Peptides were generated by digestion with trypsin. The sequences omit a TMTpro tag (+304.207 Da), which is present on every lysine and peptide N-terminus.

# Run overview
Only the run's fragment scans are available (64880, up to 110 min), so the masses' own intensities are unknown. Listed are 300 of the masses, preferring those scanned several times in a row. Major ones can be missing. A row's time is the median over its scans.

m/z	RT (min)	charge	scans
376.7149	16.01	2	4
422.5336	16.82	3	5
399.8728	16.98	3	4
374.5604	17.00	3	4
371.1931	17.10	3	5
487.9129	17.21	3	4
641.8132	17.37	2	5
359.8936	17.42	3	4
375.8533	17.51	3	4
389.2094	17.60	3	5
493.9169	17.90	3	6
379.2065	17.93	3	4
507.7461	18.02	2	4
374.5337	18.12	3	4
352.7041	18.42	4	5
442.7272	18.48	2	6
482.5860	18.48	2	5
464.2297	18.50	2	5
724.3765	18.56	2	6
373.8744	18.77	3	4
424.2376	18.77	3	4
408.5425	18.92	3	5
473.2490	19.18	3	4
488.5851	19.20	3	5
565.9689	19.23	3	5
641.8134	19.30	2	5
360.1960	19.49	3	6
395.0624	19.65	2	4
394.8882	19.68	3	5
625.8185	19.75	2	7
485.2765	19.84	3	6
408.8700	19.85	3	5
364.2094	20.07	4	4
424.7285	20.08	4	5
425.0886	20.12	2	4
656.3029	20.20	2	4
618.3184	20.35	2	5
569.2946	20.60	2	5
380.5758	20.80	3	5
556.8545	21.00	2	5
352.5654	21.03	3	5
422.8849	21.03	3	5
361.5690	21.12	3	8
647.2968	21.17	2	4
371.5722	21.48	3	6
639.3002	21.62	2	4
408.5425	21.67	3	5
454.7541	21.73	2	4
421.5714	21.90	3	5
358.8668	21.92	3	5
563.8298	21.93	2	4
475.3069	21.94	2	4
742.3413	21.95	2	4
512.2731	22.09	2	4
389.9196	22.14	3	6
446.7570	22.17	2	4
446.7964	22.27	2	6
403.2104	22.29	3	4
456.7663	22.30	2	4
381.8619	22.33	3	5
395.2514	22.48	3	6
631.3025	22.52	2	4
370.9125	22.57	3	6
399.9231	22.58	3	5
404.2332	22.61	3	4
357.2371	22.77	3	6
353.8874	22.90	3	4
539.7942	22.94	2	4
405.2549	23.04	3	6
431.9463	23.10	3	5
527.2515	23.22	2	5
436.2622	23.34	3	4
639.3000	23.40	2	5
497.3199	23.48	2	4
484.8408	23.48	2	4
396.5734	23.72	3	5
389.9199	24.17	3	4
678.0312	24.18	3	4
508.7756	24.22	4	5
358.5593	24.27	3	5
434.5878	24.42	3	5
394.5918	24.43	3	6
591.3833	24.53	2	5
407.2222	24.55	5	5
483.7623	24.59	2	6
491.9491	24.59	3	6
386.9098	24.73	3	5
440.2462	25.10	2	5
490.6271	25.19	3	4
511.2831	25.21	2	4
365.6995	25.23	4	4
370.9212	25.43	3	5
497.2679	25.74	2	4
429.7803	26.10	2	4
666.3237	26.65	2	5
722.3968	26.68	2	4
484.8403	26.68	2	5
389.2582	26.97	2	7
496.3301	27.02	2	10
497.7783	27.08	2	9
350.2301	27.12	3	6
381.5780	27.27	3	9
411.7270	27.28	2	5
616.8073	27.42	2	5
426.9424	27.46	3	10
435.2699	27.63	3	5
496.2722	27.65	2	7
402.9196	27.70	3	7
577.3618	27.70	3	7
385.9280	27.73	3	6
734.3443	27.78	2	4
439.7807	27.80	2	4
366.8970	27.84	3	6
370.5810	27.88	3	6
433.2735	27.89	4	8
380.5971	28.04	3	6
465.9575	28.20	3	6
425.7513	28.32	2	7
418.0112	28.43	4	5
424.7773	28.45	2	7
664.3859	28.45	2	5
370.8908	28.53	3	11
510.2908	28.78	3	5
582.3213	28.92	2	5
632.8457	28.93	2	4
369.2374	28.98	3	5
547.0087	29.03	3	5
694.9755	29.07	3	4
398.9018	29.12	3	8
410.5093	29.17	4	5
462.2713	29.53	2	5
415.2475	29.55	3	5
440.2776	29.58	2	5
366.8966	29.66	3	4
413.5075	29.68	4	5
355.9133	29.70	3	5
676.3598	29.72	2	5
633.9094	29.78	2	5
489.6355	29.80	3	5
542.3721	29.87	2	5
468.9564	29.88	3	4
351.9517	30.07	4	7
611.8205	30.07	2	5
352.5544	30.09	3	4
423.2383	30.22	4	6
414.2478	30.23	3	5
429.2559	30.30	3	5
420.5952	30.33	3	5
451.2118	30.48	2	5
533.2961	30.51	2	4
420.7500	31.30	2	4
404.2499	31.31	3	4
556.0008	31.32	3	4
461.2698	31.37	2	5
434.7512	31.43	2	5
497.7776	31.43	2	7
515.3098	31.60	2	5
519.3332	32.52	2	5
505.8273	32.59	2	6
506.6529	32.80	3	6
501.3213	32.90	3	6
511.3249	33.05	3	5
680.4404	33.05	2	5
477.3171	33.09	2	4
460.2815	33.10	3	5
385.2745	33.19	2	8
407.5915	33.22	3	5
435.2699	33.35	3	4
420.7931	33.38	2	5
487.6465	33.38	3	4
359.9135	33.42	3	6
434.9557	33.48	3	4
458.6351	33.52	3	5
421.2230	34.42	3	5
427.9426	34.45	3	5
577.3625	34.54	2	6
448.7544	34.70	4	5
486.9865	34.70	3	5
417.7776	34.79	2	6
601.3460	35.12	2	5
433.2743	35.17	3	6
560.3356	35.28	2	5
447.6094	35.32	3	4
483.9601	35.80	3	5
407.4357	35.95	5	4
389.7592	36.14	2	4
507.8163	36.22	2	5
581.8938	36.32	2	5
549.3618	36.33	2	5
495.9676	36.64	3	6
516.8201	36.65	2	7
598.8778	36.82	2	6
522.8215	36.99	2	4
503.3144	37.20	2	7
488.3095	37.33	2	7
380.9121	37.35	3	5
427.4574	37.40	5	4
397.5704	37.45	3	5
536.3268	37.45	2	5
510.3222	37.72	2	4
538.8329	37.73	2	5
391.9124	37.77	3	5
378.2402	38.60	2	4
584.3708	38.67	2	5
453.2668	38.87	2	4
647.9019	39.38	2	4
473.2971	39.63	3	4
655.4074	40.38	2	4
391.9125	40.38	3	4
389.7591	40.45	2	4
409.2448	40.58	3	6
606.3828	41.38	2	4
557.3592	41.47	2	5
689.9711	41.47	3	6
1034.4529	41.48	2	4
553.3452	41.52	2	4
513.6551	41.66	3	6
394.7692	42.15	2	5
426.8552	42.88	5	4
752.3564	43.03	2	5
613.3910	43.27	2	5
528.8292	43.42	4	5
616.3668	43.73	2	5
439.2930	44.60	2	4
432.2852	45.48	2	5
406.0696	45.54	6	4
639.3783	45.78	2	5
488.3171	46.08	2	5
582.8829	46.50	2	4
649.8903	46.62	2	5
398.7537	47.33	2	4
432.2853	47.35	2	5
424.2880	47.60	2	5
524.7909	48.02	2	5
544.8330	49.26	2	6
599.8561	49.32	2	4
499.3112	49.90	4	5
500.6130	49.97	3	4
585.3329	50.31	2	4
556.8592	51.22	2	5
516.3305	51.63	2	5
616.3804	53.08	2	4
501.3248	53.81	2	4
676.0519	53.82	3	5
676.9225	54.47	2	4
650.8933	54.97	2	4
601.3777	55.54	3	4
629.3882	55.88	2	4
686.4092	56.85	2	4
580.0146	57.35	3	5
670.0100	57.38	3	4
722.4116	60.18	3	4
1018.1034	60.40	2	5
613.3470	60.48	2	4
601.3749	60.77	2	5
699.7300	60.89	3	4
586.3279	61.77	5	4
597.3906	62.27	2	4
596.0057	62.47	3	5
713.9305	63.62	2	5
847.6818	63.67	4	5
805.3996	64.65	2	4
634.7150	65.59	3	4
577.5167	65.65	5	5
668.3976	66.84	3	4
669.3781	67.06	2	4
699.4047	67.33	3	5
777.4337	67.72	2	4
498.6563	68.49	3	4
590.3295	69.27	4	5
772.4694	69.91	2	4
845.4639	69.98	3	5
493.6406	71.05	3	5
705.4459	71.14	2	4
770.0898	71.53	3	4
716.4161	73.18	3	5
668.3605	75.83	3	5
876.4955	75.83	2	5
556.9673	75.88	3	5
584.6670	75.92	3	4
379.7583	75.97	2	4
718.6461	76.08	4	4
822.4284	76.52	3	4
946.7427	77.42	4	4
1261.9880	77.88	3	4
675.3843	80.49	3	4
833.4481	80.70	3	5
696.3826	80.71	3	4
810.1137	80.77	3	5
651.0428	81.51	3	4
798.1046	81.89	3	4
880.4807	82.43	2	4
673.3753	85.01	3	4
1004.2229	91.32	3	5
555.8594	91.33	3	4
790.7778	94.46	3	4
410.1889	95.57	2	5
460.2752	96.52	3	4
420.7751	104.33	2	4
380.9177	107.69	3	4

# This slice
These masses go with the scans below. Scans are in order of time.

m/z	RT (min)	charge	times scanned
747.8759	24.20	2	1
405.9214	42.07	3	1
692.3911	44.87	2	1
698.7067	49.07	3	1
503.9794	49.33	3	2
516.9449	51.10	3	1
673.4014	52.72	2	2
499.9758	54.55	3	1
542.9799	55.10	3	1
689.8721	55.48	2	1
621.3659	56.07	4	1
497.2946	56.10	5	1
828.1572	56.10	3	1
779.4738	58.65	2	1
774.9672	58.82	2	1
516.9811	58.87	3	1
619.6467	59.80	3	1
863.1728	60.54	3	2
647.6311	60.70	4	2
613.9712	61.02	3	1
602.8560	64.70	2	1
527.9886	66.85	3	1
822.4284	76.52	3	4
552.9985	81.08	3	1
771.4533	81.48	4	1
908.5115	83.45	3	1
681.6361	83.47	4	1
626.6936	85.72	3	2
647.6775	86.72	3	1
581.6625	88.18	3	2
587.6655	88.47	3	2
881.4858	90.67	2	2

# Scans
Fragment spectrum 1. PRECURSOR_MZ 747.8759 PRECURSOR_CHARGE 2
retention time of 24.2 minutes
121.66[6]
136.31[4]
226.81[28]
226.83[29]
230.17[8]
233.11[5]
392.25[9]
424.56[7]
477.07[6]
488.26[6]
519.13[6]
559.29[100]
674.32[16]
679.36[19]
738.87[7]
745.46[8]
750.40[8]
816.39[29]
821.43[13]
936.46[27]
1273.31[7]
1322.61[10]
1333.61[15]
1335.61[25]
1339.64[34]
Proposed peptide: SATDAAN[Deamidated]AAQNR (99%)
Marked peaks: 488.26: y4; 559.29: y5 +A; 674.32: y6 +N[Deamidated]; 816.39: y8 +AA; 392.25: b1 +S; 679.36: b4 +ATD; 750.40: b5 +A; 821.43: b6 +A; 936.46: b7 +N[Deamidated]; 738.87: precursor-H2O 2+

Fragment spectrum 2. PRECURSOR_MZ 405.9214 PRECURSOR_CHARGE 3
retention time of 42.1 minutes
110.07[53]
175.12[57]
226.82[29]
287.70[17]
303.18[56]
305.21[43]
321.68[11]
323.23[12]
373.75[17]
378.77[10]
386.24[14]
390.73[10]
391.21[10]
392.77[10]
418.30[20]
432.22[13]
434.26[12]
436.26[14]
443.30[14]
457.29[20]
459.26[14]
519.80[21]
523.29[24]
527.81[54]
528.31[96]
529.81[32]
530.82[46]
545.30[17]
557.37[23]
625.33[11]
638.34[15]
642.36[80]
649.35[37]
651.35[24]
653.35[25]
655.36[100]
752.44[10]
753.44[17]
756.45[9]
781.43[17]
Proposed peptide: LRPLEQR (99%)
Marked peaks: 175.12: y1 +R; 303.18: y2 +Q; 432.22: y3 +E; 545.30: y4 +L; 642.36: y5 +P; 321.68: y5 2+; 418.30: b1 +L; 287.70: b2 2+ +R; 392.77: b4 2+ +PL; 457.29: b5 2+ +E; 625.33: y5-NH3; 781.43: y6-NH3; 390.73: y6-H2O 2+; 557.37: b2-NH3; 305.21: whole tag

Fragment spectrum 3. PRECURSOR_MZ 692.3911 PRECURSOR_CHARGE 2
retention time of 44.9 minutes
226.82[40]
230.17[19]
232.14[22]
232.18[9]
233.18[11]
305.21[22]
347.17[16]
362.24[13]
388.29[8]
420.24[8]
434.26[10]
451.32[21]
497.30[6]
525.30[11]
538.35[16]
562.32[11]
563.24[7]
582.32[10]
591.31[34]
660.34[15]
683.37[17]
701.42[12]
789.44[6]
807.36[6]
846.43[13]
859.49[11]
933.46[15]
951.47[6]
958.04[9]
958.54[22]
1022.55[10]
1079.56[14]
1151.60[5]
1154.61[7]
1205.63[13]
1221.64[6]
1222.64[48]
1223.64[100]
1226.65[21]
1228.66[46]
Proposed peptide: GYGTYSK (99%)
Marked peaks: 451.32: y1 +K; 538.35: y2 +S; 701.42: y3 +Y; 859.49: y5 +GT; 1022.55: y6 +Y; 362.24: b1 +G; 525.30: b2 +Y; 582.32: b3 +G; 683.37: b4 +T; 846.43: b5 +Y; 933.46: b6 +S; 497.30: a2; 305.21: whole tag

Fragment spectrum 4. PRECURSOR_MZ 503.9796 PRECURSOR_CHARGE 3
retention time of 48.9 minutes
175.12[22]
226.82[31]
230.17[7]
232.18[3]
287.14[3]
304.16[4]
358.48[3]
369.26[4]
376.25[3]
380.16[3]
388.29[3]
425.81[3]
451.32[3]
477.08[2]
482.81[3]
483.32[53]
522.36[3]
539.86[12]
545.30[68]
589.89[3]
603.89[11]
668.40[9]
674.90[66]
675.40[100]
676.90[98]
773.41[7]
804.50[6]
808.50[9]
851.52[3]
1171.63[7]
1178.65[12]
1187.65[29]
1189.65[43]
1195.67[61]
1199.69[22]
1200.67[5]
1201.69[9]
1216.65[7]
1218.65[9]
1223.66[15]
Proposed peptide: KLDLQER (99%)
Marked peaks: 175.12: y1 +R; 304.16: y2 +E; 545.30: y4 +LQ; 773.41: y6 +LD; 369.26: b1 2+ +K; 425.81: b2 2+ +L; 483.32: b3 2+ +D; 539.86: b4 2+ +L; 603.89: b5 2+ +Q; 287.14: y2-NH3

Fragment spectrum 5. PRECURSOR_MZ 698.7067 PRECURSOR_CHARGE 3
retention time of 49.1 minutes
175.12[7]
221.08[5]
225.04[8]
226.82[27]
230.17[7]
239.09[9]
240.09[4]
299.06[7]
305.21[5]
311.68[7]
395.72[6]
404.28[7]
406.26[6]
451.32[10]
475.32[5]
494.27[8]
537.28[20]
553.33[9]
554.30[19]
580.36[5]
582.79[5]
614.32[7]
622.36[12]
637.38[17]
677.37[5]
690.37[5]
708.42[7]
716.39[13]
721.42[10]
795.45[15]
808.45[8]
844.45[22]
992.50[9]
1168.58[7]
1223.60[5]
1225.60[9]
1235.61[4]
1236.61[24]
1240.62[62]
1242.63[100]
Proposed peptide: VAM[Oxidation]VSM[Oxidation]TGSVSAGEK (99%)
Marked peaks: 451.32: y1 +K; 580.36: y2 +E; 637.38: y3 +G; 708.42: y4 +A; 795.45: y5 +S; 404.28: b1 +V; 475.32: b2 +A; 622.36: b3 +M[Oxidation]; 721.42: b4 +V; 808.45: b5 +S; 305.21: whole tag
Apparently also in the isolation window: TFYQPPGQR, 2+, precursor 699.38. Ions: 175.12: y1; 553.33: b2; 554.30: y5; 716.39: b3; 844.45: b4; 992.50: y8

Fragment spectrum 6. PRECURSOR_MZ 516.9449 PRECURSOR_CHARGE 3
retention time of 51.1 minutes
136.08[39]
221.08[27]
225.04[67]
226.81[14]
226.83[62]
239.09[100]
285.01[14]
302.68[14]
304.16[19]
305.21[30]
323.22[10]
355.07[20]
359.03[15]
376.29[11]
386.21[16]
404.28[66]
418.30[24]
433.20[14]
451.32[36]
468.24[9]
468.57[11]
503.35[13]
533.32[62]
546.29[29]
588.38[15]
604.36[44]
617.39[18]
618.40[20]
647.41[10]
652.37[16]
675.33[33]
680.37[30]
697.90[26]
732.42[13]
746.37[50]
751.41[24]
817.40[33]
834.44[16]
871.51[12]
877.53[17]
Proposed peptide: VQ[Deamidated]AQAAELEER (99%)
Marked peaks: 304.16: y2 +ER; 433.20: y3 +E; 546.29: y4 +L; 675.33: y5 +E; 746.37: y6 +A; 817.40: y7 +A; 404.28: b1 +V; 533.32: b2 +Q[Deamidated]; 604.36: b3 +A; 732.42: b4 +Q; 376.29: a1; 305.21: whole tag

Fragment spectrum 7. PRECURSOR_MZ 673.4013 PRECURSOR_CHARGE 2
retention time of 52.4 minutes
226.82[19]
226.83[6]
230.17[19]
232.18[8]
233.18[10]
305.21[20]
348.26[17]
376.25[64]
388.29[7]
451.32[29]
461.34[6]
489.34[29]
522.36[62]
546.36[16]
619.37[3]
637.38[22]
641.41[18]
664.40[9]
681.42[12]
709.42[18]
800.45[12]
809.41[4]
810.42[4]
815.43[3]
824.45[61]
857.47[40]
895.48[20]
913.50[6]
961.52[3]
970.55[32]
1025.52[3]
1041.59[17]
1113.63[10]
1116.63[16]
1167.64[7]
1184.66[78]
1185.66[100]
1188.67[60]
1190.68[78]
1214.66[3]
Proposed peptide: ALGYDAK (99%)
Marked peaks: 451.32: y1 +K; 522.36: y2 +A; 637.38: y3 +D; 800.45: y4 +Y; 857.47: y5 +G; 970.55: y6 +L; 376.25: b1 +A; 489.34: b2 +L; 546.36: b3 +G; 709.42: b4 +Y; 824.45: b5 +D; 895.48: b6 +A; 619.37: y3-H2O; 348.26: a1; 461.34: a2; 681.42: a4; 664.40: precursor-H2O 2+; 305.21: whole tag

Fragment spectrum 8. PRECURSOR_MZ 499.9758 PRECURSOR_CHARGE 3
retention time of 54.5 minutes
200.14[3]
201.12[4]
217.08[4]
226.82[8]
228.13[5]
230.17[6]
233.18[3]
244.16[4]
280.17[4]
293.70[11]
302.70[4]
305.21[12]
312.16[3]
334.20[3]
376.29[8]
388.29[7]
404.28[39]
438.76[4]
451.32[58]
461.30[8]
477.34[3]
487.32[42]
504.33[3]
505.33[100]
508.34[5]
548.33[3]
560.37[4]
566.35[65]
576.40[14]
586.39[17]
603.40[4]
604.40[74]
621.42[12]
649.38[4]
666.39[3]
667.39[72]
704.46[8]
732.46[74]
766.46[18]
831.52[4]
Proposed peptide: VTVQVTDK (99%)
Marked peaks: 451.32: y1 +K; 566.35: y2 +D; 667.39: y3 +T; 334.20: y3 2+; 766.46: y4 +V; 404.28: b1 +V; 505.33: b2 +T; 604.40: b3 +V; 732.46: b4 +Q; 831.52: b5 +V; 548.33: y2-H2O; 649.38: y3-H2O; 438.76: y5-H2O 2+; 487.32: b2-H2O; 586.39: b3-H2O; 376.29: a1; 477.34: a2; 576.40: a3; 704.46: a4; 200.14: VQ-CO internal; 201.12: TV internal; 217.08: TD internal; 228.13: VQ internal; 305.21: whole tag

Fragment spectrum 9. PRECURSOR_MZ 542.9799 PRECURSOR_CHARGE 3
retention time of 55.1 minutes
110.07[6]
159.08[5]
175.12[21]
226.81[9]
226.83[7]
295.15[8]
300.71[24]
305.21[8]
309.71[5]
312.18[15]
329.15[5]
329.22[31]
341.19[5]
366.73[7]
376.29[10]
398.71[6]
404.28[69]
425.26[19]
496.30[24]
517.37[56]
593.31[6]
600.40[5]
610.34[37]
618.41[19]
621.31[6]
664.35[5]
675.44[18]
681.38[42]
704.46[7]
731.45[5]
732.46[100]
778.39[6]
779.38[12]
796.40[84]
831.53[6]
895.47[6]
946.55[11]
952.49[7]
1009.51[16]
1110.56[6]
Proposed peptide: VLTGGVDANALHR (99%)
Marked peaks: 175.12: y1 +R; 312.18: y2 +H; 425.26: y3 +L; 496.30: y4 +A; 610.34: y5 +N; 681.38: y6 +A; 341.19: y6 2+; 796.40: y7 +D; 398.71: y7 2+; 895.47: y8 +V; 952.49: y9 +G; 1009.51: y10 +G; 1110.56: y11 +T; 404.28: b1 +V; 517.37: b2 +L; 618.41: b3 +T; 675.44: b4 +G; 732.46: b5 +G; 831.53: b6 +V; 946.55: b7 +D; 295.15: y2-NH3; 593.31: y5-NH3; 664.35: y6-NH3; 778.39: y7-H2O; 779.38: y7-NH3; 600.40: b3-H2O; 376.29: a1; 704.46: a5; 159.08: TG internal; 329.15: GGVD internal; 110.07: immonium H; 305.21: whole tag

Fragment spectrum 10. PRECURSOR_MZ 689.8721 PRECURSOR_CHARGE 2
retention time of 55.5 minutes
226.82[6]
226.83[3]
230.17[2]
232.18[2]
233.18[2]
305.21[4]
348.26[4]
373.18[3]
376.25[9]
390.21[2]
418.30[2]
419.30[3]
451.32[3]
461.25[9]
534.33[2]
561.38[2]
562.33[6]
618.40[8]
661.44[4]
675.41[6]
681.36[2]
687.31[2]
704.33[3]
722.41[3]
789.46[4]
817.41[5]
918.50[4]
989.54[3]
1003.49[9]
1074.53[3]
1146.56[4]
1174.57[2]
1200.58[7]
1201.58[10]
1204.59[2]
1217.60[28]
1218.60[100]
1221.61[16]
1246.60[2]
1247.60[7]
Proposed peptide: AWLNEANTR (99%)
Marked peaks: 390.21: y3 +NTR; 461.25: y4 +A; 704.33: y6 +NE; 817.41: y7 +L; 1003.49: y8 +W; 376.25: b1 +A; 562.33: b2 +W; 675.41: b3 +L; 789.46: b4 +N; 918.50: b5 +E; 989.54: b6 +A; 373.18: y3-NH3; 687.31: y6-NH3; 348.26: a1; 534.33: a2; 681.36: precursor-NH3 2+; 305.21: whole tag

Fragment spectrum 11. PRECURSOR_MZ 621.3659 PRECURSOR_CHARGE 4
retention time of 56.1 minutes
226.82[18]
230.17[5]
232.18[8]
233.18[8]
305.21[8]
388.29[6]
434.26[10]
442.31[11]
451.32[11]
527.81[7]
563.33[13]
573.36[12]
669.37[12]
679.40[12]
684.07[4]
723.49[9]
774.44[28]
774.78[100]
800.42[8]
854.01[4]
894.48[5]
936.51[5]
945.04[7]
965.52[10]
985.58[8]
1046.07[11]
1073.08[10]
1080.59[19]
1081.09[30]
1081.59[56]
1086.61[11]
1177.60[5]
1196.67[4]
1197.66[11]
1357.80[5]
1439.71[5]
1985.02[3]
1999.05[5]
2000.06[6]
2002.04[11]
Proposed peptide: EGMKAPDFDKK (99%)
Marked peaks: 451.32: y1 +K; 442.31: y2 2+ +K; 573.36: y4 2+ +FD; 1357.80: y6 +PD; 679.40: y6 2+; 434.26: b1 +E; 527.81: b4 2+ +GMK; 563.33: b5 2+ +A; 669.37: b7 2+ +PD; 800.42: b9 2+ +FD; 305.21: whole tag

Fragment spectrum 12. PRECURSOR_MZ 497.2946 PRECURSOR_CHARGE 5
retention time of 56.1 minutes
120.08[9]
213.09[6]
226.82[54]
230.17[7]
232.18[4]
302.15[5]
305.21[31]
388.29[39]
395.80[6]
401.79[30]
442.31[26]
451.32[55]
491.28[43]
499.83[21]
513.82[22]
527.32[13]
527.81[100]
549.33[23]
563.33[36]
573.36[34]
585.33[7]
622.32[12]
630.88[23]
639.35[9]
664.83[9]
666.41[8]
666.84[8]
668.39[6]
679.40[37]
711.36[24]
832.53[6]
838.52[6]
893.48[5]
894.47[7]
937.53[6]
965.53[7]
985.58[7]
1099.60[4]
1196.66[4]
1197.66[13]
Same neutral mass as scan 11, in a different charge state and at about the same time. Recurring here: scan 11's b4 2+, b5 2+, y1, y2 2+, y4 2+ and y6 2+.
Proposed peptide: EGMKAPDFDKK (99%)
Marked peaks: 451.32: y1 +K; 442.31: y2 2+ +K; 499.83: y3 2+ +D; 573.36: y4 2+ +F; 630.88: y5 2+ +D; 679.40: y6 2+ +P; 491.28: b2 +EG; 622.32: b3 +M; 527.81: b4 2+ +K; 563.33: b5 2+ +A; 213.09: PD internal; 120.08: immonium F; 305.21: whole tag

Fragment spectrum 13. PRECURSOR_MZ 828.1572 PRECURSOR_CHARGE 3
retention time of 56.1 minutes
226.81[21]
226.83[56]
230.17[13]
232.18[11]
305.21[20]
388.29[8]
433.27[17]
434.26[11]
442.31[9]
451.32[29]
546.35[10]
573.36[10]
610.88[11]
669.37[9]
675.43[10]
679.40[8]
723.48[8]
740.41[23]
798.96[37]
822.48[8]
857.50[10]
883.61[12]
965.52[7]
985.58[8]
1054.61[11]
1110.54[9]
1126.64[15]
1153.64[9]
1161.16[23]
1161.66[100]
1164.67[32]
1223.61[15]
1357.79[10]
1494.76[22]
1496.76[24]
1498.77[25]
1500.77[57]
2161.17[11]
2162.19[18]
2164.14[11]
The same neutral mass as scan 12, in a different charge state and at about the same time. Shared peaks include scan 12's y1, y2 2+, y4 2+ and y6 2+.
Proposed peptide: EGMKAPDFDKK (99%)
Marked peaks: 451.32: y1 +K; 883.61: y2 +K; 442.31: y2 2+; 573.36: y4 2+ +FD; 1357.79: y6 +PD; 679.40: y6 2+; 434.26: b1 +E; 1054.61: b4 +GMK; 669.37: b7 2+ +APD; 305.21: whole tag

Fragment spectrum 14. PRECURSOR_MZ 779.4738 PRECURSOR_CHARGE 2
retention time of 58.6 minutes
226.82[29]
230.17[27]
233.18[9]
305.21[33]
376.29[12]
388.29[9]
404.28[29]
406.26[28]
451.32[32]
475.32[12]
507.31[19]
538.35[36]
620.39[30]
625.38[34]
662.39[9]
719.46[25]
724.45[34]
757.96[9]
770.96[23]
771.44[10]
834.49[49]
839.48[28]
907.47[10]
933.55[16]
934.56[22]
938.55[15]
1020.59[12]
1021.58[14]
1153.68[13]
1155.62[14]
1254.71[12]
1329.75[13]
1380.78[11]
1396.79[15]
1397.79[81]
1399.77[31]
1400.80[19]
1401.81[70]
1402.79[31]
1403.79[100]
Proposed peptide: TTLVDVSSK (99%)
Marked peaks: 451.32: y1 +K; 538.35: y2 +S; 625.38: y3 +S; 724.45: y4 +V; 839.48: y5 +D; 938.55: y6 +V; 406.26: b1 +T; 507.31: b2 +T; 620.39: b3 +L; 719.46: b4 +V; 834.49: b5 +D; 933.55: b6 +V; 1020.59: b7 +S; 770.96: precursor-NH3 2+; 305.21: whole tag; 1021.58: b7 isotope

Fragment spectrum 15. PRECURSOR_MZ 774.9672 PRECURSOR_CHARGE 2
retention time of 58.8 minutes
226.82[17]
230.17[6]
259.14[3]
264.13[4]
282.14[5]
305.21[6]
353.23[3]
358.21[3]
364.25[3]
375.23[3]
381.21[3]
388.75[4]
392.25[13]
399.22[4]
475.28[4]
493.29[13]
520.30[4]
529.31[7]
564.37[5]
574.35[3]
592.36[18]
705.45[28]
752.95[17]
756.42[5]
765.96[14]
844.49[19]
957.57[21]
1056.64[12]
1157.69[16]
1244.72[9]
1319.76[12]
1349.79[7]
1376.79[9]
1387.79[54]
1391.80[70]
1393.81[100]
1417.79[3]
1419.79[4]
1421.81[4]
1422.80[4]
Proposed peptide: STVLAPTTVVTR (90%)
Marked peaks: 375.23: y3 +VTR; 844.49: y8; 957.57: y9 +L; 1056.64: y10 +V; 1157.69: y11 +T; 392.25: b1 +S; 493.29: b2 +T; 592.36: b3 +V; 705.45: b4 +L; 259.14: y2-NH3; 358.21: y3-NH3; 756.42: y7-NH3; 475.28: b2-H2O; 574.35: b3-H2O; 364.25: a1; 564.37: a3; 765.96: precursor-H2O 2+; 399.22: PTTV internal; 305.21: whole tag

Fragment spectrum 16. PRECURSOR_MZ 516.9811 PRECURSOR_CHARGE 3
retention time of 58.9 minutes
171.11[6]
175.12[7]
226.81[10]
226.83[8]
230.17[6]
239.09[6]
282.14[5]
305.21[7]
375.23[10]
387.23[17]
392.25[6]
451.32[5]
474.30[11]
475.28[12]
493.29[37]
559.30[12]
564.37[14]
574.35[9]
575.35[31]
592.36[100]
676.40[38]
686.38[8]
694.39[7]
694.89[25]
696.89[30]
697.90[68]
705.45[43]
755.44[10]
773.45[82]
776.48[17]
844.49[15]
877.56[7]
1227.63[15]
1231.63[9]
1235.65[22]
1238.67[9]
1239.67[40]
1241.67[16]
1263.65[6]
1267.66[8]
Same neutral mass as scan 15, at another charge and at about the same time. The peaks in common include scan 15's b1, b2, b3, b4, y3 and y8.
Proposed peptide: STVLAPTTVVTR (99%)
Marked peaks: 175.12: y1 +R; 375.23: y3 +VT; 474.30: y4 +V; 575.35: y5 +T; 676.40: y6 +T; 773.45: y7 +P; 387.23: y7 2+; 844.49: y8 +A; 392.25: b1 +S; 493.29: b2 +T; 592.36: b3 +V; 705.45: b4 +L; 776.48: b5 +A; 755.44: y7-H2O; 475.28: b2-H2O; 574.35: b3-H2O; 564.37: a3; 305.21: whole tag

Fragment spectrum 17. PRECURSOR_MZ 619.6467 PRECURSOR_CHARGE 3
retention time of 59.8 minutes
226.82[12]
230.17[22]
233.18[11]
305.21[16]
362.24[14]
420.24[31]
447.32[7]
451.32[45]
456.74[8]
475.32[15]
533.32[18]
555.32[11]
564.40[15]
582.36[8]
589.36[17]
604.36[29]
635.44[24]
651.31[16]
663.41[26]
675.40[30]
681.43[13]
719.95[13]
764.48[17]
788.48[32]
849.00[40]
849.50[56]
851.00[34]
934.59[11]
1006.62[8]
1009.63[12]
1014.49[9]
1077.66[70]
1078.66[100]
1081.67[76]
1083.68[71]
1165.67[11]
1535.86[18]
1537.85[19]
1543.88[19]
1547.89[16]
Proposed peptide: QSWHSYIPYTDR (60%)
Marked peaks: 651.31: y5; 1014.49: y8 +SYI; 456.74: b5-H2O 2+; 305.21: whole tag

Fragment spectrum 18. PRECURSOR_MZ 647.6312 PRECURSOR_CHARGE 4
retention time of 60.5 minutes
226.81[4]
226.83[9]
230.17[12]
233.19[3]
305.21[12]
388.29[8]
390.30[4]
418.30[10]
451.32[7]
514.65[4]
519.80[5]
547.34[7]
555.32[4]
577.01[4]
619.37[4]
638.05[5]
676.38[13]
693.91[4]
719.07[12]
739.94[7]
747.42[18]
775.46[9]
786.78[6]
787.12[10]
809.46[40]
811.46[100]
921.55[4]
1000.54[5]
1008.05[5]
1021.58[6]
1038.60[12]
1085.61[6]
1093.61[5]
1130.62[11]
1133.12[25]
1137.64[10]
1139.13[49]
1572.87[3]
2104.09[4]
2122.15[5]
Proposed peptide: IEEALGEKAPYNGRK (99%)
Marked peaks: 451.32: y1 +K; 1038.60: y6; 519.80: y6 2+; 555.32: y7 2+ +A; 514.65: y8 3+ +K; 638.05: y12 3+; 1085.61: y14 2+ +EE; 418.30: b1 +I; 547.34: b2 +E; 676.38: b3 +E; 747.42: b4 +A; 739.94: b8 2+; 775.46: b9 2+ +A; 1021.58: y6-NH3; 390.30: a1; 619.37: GEK internal; 305.21: whole tag

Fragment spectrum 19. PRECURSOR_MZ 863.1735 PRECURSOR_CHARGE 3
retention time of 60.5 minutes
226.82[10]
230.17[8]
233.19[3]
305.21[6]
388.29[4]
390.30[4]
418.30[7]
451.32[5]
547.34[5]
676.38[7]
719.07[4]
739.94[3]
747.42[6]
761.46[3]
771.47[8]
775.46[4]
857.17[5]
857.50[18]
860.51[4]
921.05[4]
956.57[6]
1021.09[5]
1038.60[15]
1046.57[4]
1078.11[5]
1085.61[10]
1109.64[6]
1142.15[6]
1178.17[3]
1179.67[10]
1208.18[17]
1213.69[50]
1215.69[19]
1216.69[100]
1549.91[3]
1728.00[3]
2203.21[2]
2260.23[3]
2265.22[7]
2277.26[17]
Same neutral mass as scan 18, at another charge and at about the same time. Recurring here: scan 18's b2, b3, b4, b8 2+, b9 2+, y1, y6 and y14 2+.
Proposed peptide: IEEALGEKAPYNGRK (99%)
Marked peaks: 451.32: y1 +K; 1038.60: y6; 1109.64: y7 +A; 771.47: y8 2+ +K; 1728.00: y10 +GE; 921.05: y11 2+ +L; 956.57: y12 2+ +A; 1021.09: y13 2+ +E; 1085.61: y14 2+ +E; 418.30: b1 +I; 547.34: b2 +E; 676.38: b3 +E; 747.42: b4 +A; 860.51: b5 +L; 1046.57: b7 +GE; 739.94: b8 2+ +K; 1549.91: b9 +A; 775.46: b9 2+; 761.46: y4-NH3; 390.30: a1; 857.17: precursor-H2O 3+; 857.50: precursor-NH3 3+; 305.21: whole tag

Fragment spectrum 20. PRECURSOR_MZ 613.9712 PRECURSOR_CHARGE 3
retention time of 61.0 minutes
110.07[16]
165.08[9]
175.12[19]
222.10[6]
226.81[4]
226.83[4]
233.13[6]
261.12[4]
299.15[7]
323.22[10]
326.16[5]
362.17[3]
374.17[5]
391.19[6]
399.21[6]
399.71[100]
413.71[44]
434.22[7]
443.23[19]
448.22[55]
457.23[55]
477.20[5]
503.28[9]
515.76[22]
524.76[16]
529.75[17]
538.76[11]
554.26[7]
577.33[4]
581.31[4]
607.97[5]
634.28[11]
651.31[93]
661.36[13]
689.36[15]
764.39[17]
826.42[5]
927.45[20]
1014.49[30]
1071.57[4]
Proposed peptide: Q[Ammonia-loss]SWHSYIPYTDR (75%)
Marked peaks: 175.12: y1 +R; 391.19: y3 +TD; 554.26: y4 +Y; 651.31: y5 +P; 326.16: y5 2+; 764.39: y6 +I; 927.45: y7 +Y; 1014.49: y8 +S; 503.28: b2 +Q[Ammonia-loss]S; 689.36: b3 +W; 826.42: b4 +H; 413.71: b4 2+; 457.23: b5 2+ +S; 538.76: b6 2+ +Y; 374.17: y3-NH3; 634.28: y5-NH3; 448.22: b5-H2O 2+; 529.75: b6-H2O 2+; 661.36: a3; 607.97: precursor-H2O 3+; 233.13: PY-CO internal; 261.12: PY internal; 362.17: PYT internal; 477.20: PYTD internal; 110.07: immonium H

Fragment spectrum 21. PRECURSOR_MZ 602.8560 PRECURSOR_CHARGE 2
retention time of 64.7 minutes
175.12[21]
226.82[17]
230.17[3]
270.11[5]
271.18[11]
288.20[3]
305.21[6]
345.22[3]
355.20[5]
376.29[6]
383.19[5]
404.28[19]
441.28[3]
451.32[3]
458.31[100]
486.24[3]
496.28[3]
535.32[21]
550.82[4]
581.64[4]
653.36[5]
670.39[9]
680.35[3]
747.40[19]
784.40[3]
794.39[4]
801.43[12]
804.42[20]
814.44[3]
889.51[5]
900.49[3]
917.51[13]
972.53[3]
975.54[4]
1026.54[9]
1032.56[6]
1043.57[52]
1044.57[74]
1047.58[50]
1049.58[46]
Proposed peptide: VMPDGIIR (99%)
Marked peaks: 175.12: y1 +R; 288.20: y2 +I; 458.31: y4 +GI; 670.39: y6 +PD; 801.43: y7 +M; 404.28: b1 +V; 535.32: b2 +M; 747.40: b4 +PD; 804.42: b5 +G; 917.51: b6 +I; 271.18: y2-NH3; 441.28: y4-NH3; 653.36: y6-NH3; 784.40: y7-NH3; 376.29: a1; 889.51: a6; 270.11: PDG internal; 383.19: PDGI internal; 496.28: PDGII internal; 305.21: whole tag

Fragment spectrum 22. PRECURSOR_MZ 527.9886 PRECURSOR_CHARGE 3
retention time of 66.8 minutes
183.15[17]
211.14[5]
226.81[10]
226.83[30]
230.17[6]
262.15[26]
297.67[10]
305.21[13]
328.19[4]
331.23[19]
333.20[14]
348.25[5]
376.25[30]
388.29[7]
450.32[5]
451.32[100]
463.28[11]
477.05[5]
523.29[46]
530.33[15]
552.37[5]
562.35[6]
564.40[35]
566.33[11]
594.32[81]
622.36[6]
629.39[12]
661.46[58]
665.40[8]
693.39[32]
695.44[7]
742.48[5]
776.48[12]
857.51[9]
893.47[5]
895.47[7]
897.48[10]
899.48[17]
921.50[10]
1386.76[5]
Proposed peptide: AM[Oxidation]AVLDPIK (99%)
Marked peaks: 451.32: y1 +K; 564.40: y2 +I; 661.46: y3 +P; 331.23: y3 2+; 776.48: y4 +D; 376.25: b1 +A; 523.29: b2 +M[Oxidation]; 594.32: b3 +A; 693.39: b4 +V; 921.50: b6 +LD; 530.33: b3-CH4SO; 629.39: b4-CH4SO; 742.48: b5-CH4SO; 857.51: b6-CH4SO; 348.25: a1; 566.33: a3; 665.40: a4; 183.15: PI-CO internal; 211.14: PI internal; 328.19: VLD internal; 305.21: whole tag

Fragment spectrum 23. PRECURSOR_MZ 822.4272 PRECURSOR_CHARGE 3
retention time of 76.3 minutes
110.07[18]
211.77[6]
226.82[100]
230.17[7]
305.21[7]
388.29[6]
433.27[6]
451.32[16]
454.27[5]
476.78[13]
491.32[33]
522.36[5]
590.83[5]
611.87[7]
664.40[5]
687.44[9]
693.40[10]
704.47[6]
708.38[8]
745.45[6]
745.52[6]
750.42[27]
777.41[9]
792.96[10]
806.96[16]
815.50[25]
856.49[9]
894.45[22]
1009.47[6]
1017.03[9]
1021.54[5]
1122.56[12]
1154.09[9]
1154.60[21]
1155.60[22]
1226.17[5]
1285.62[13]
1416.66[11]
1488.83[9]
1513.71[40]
Proposed peptide: SVPVQHPMYIDGQ[Deamidated]FVTWR (95%)
Marked peaks: 708.38: y5; 894.45: y7 +GQ[Deamidated]; 1009.47: y8 +D; 1122.56: y9 +I; 1285.62: y10 +Y; 1416.66: y11 +M; 1513.71: y12 +P; 491.32: b2 +SV; 687.44: b4 +PV; 815.50: b5 +Q; 476.78: b6 2+ +H; 590.83: b8 2+ +PM; 777.41: b11-H2O 2+; 110.07: immonium H; 305.21: whole tag

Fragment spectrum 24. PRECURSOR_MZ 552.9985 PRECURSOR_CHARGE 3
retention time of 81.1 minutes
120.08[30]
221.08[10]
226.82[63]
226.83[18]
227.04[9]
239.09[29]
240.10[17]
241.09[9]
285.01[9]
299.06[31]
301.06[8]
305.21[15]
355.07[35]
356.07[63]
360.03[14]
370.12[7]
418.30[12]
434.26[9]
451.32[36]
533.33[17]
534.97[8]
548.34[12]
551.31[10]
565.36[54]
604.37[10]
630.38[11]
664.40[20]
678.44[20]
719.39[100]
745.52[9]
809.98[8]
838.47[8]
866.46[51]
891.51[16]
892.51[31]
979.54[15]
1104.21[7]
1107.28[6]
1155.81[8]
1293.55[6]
Proposed peptide: EVADFLINK (99%)
Marked peaks: 451.32: y1 +K; 565.36: y2 +N; 678.44: y3 +I; 434.26: b1 +E; 533.33: b2 +V; 604.37: b3 +A; 719.39: b4 +D; 866.46: b5 +F; 979.54: b6 +L; 548.34: y2-NH3; 838.47: a5; 120.08: immonium F; 305.21: whole tag

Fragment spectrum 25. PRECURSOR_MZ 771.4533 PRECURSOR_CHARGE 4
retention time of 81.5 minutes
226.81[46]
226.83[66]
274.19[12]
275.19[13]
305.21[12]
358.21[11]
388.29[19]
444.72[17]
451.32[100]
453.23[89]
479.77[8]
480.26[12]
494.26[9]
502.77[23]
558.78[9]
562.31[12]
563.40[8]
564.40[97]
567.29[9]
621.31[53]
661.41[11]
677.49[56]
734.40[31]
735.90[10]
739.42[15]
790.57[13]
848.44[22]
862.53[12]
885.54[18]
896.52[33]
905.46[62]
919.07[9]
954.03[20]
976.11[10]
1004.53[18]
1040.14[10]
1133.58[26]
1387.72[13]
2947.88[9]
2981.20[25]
Proposed peptide: GSGDLNGVEIIKDGNNTLLLK (99%)
Marked peaks: 451.32: y1 +K; 564.40: y2 +L; 677.49: y3 +L; 790.57: y4 +L; 862.53: y10 2+; 919.07: y11 2+ +I; 1040.14: y13 2+ +EI; 621.31: b4; 734.40: b5 +L; 848.44: b6 +N; 905.46: b7 +G; 1004.53: b8 +V; 1133.58: b9 +E; 896.52: b12 2+ +IIK; 954.03: b13 2+ +D; 661.41: IKD internal; 305.21: whole tag

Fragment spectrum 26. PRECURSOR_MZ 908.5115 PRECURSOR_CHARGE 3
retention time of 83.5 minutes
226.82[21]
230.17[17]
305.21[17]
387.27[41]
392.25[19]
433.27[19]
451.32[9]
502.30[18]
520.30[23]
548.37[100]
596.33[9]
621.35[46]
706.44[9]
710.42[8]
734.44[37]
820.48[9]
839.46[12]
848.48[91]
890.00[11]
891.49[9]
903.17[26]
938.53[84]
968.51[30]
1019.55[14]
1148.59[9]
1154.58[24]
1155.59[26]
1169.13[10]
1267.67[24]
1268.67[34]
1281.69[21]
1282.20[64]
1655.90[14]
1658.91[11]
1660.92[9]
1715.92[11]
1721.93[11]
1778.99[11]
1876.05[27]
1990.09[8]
Proposed peptide: SQTINPPTKEQFLEDLVR (99%)
Marked peaks: 387.27: y3 +LVR; 502.30: y4 +D; 891.49: y7 +FLE; 1019.55: y8 +Q; 1148.59: y9 +E; 1778.99: y12 +PTK; 890.00: y12 2+; 1876.05: y13 +P; 938.53: y13 2+; 1990.09: y14 +N; 392.25: b1 +S; 520.30: b2 +Q; 621.35: b3 +T; 734.44: b4 +I; 848.48: b5 +N; 1169.13: b15 2+; 706.44: a4; 820.48: a5; 305.21: whole tag

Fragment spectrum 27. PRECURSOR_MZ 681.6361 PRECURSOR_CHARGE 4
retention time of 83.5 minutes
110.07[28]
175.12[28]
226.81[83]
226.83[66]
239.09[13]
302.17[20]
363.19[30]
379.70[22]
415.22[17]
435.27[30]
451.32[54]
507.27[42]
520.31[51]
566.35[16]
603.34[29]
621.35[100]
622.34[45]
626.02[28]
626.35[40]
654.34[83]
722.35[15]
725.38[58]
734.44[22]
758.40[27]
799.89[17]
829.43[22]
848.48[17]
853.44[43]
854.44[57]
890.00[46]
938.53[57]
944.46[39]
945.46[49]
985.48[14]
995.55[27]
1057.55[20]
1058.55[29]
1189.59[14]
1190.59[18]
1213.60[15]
The same neutral mass as scan 26, at another charge and at about the same time. Shared peaks include scan 26's b2, b3, b4, b5, y12 2+ and y13 2+.
Proposed peptide: SQTINPPTKEQFLEDLVR (90%)
Marked peaks: 175.12: y1 +R; 890.00: y12 2+; 938.53: y13 2+ +P; 626.02: y13 3+; 995.55: y14 2+ +N; 520.31: b2 +SQ; 621.35: b3 +T; 734.44: b4 +I; 848.48: b5 +N; 603.34: b3-H2O; 626.35: y13 3+ isotope

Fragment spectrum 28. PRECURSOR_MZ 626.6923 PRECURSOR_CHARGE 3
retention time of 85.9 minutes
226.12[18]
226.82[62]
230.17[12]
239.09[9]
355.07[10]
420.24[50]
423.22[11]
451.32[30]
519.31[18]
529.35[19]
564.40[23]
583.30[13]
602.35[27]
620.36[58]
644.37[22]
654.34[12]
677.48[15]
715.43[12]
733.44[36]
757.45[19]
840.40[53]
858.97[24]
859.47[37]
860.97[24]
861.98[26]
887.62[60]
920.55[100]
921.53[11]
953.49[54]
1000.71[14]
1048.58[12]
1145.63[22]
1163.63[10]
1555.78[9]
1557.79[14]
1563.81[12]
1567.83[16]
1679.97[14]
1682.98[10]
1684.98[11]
Proposed peptide: DVTLPQYIDLLQR (99%)
Marked peaks: 529.35: y4; 644.37: y5 +D; 757.45: y6 +I; 1048.58: y8 +QY; 1145.63: y9 +P; 420.24: b1 +D; 519.31: b2 +V; 620.36: b3 +T; 733.44: b4 +L; 602.35: b3-H2O; 715.43: b4-H2O

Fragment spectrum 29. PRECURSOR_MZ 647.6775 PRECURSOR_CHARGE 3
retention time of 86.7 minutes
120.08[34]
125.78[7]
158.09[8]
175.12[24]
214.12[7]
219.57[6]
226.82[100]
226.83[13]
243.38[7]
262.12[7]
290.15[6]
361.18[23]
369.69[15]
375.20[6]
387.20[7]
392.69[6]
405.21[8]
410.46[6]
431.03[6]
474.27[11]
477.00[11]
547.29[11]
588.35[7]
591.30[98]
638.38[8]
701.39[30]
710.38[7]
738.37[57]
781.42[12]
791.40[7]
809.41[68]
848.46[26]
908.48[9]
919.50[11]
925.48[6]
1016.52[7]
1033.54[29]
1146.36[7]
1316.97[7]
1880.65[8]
Proposed peptide: NGDFAVNAFNLIADR (99%)
Marked peaks: 175.12: y1 +R; 290.15: y2 +D; 361.18: y3 +A; 474.27: y4 +I; 701.39: y6 +NL; 848.46: y7 +F; 919.50: y8 +A; 1033.54: y9 +N; 591.30: b3 +NGD; 738.37: b4 +F; 809.41: b5 +A; 908.48: b6 +V; 158.09: y1-NH3; 1016.52: y9-NH3; 791.40: b5-H2O; 710.38: a4; 781.42: a5; 214.12: VN internal; 262.12: FN internal; 375.20: FNL internal; 120.08: immonium F

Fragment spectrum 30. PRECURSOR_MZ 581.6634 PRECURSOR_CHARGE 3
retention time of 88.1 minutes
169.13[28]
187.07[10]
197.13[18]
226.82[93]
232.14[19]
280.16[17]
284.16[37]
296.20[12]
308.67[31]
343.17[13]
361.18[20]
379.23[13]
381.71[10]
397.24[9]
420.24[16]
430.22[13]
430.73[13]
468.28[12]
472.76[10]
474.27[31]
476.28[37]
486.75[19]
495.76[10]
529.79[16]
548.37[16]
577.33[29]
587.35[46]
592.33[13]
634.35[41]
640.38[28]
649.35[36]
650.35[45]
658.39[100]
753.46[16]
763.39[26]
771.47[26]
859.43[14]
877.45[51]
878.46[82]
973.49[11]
Proposed peptide: no reliable match

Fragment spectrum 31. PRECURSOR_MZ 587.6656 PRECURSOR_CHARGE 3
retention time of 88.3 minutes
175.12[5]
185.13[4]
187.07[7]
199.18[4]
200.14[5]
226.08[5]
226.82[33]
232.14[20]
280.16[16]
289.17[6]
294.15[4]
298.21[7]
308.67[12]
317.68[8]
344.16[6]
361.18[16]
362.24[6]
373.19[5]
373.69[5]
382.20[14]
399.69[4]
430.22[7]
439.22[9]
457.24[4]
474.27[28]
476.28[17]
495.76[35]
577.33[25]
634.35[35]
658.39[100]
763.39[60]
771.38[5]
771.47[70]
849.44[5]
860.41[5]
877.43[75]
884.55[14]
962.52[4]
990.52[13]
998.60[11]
Proposed peptide: GNTGENLLALLEGR (99%)
Marked peaks: 175.12: y1 +R; 232.14: y2 +G; 361.18: y3 +E; 474.27: y4 +L; 658.39: y6 +AL; 771.47: y7 +L; 884.55: y8 +L; 998.60: y9 +N; 362.24: b1 +G; 476.28: b2 +N; 577.33: b3 +T; 634.35: b4 +G; 763.39: b5 +E; 877.43: b6 +N; 990.52: b7 +L; 344.16: y3-NH3; 457.24: y4-NH3; 860.41: b6-NH3; 849.44: a6; 962.52: a7; 185.13: LA internal; 187.07: GE internal; 298.21: LLA internal

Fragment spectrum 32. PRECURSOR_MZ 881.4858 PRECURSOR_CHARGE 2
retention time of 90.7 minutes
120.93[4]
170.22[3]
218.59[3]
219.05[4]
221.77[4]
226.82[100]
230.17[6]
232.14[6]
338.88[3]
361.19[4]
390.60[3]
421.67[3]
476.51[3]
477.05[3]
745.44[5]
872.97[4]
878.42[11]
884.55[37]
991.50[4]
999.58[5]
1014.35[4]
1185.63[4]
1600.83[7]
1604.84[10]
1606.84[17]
Against scan 31, the neutral mass is about 0.98 Da heavier. Shared peaks include that scan's y2, y3 and y8. Shifted by that mass: that scan's b6 to 878.42, b7 to 991.50, y9 to 999.58.
Proposed peptide: GNTGEN[Deamidated]LLALLEGR (90%)
Marked peaks: 232.14: y2 +GR; 361.19: y3 +E; 884.55: y8; 999.58: y9 +N[Deamidated]; 878.42: b6; 991.50: b7 +L; 872.97: precursor-NH3 2+

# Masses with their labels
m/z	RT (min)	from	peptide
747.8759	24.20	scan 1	SATDAAN[Deamidated]AAQNR
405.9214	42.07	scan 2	LRPLEQR
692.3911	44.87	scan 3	GYGTYSK
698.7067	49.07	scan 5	VAM[Oxidation]VSM[Oxidation]TGSVSAGEK
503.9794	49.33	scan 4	KLDLQER
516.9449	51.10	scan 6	VQ[Deamidated]AQAAELEER
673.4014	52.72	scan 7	ALGYDAK
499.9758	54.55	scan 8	VTVQVTDK
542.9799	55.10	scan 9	VLTGGVDANALHR
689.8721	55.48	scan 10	AWLNEANTR
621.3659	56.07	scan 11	EGMKAPDFDKK
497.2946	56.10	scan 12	EGMKAPDFDKK
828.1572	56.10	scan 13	EGMKAPDFDKK
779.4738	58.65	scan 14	TTLVDVSSK
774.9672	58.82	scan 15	STVLAPTTVVTR
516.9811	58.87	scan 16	STVLAPTTVVTR
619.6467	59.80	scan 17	QSWHSYIPYTDR (uncertain)
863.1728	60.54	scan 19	IEEALGEKAPYNGRK
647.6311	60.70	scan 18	IEEALGEKAPYNGRK
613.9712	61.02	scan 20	Q[Ammonia-loss]SWHSYIPYTDR (uncertain)
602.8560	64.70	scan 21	VMPDGIIR
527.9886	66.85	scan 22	AM[Oxidation]AVLDPIK
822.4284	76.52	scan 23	SVPVQHPMYIDGQ[Deamidated]FVTWR
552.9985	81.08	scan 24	EVADFLINK
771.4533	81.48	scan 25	GSGDLNGVEIIKDGNNTLLLK
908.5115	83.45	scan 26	SQTINPPTKEQFLEDLVR
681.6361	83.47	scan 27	SQTINPPTKEQFLEDLVR
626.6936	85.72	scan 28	DVTLPQYIDLLQR
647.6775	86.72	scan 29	NGDFAVNAFNLIADR
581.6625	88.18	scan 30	unassigned
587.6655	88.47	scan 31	GNTGENLLALLEGR
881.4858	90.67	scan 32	GNTGEN[Deamidated]LLALLEGR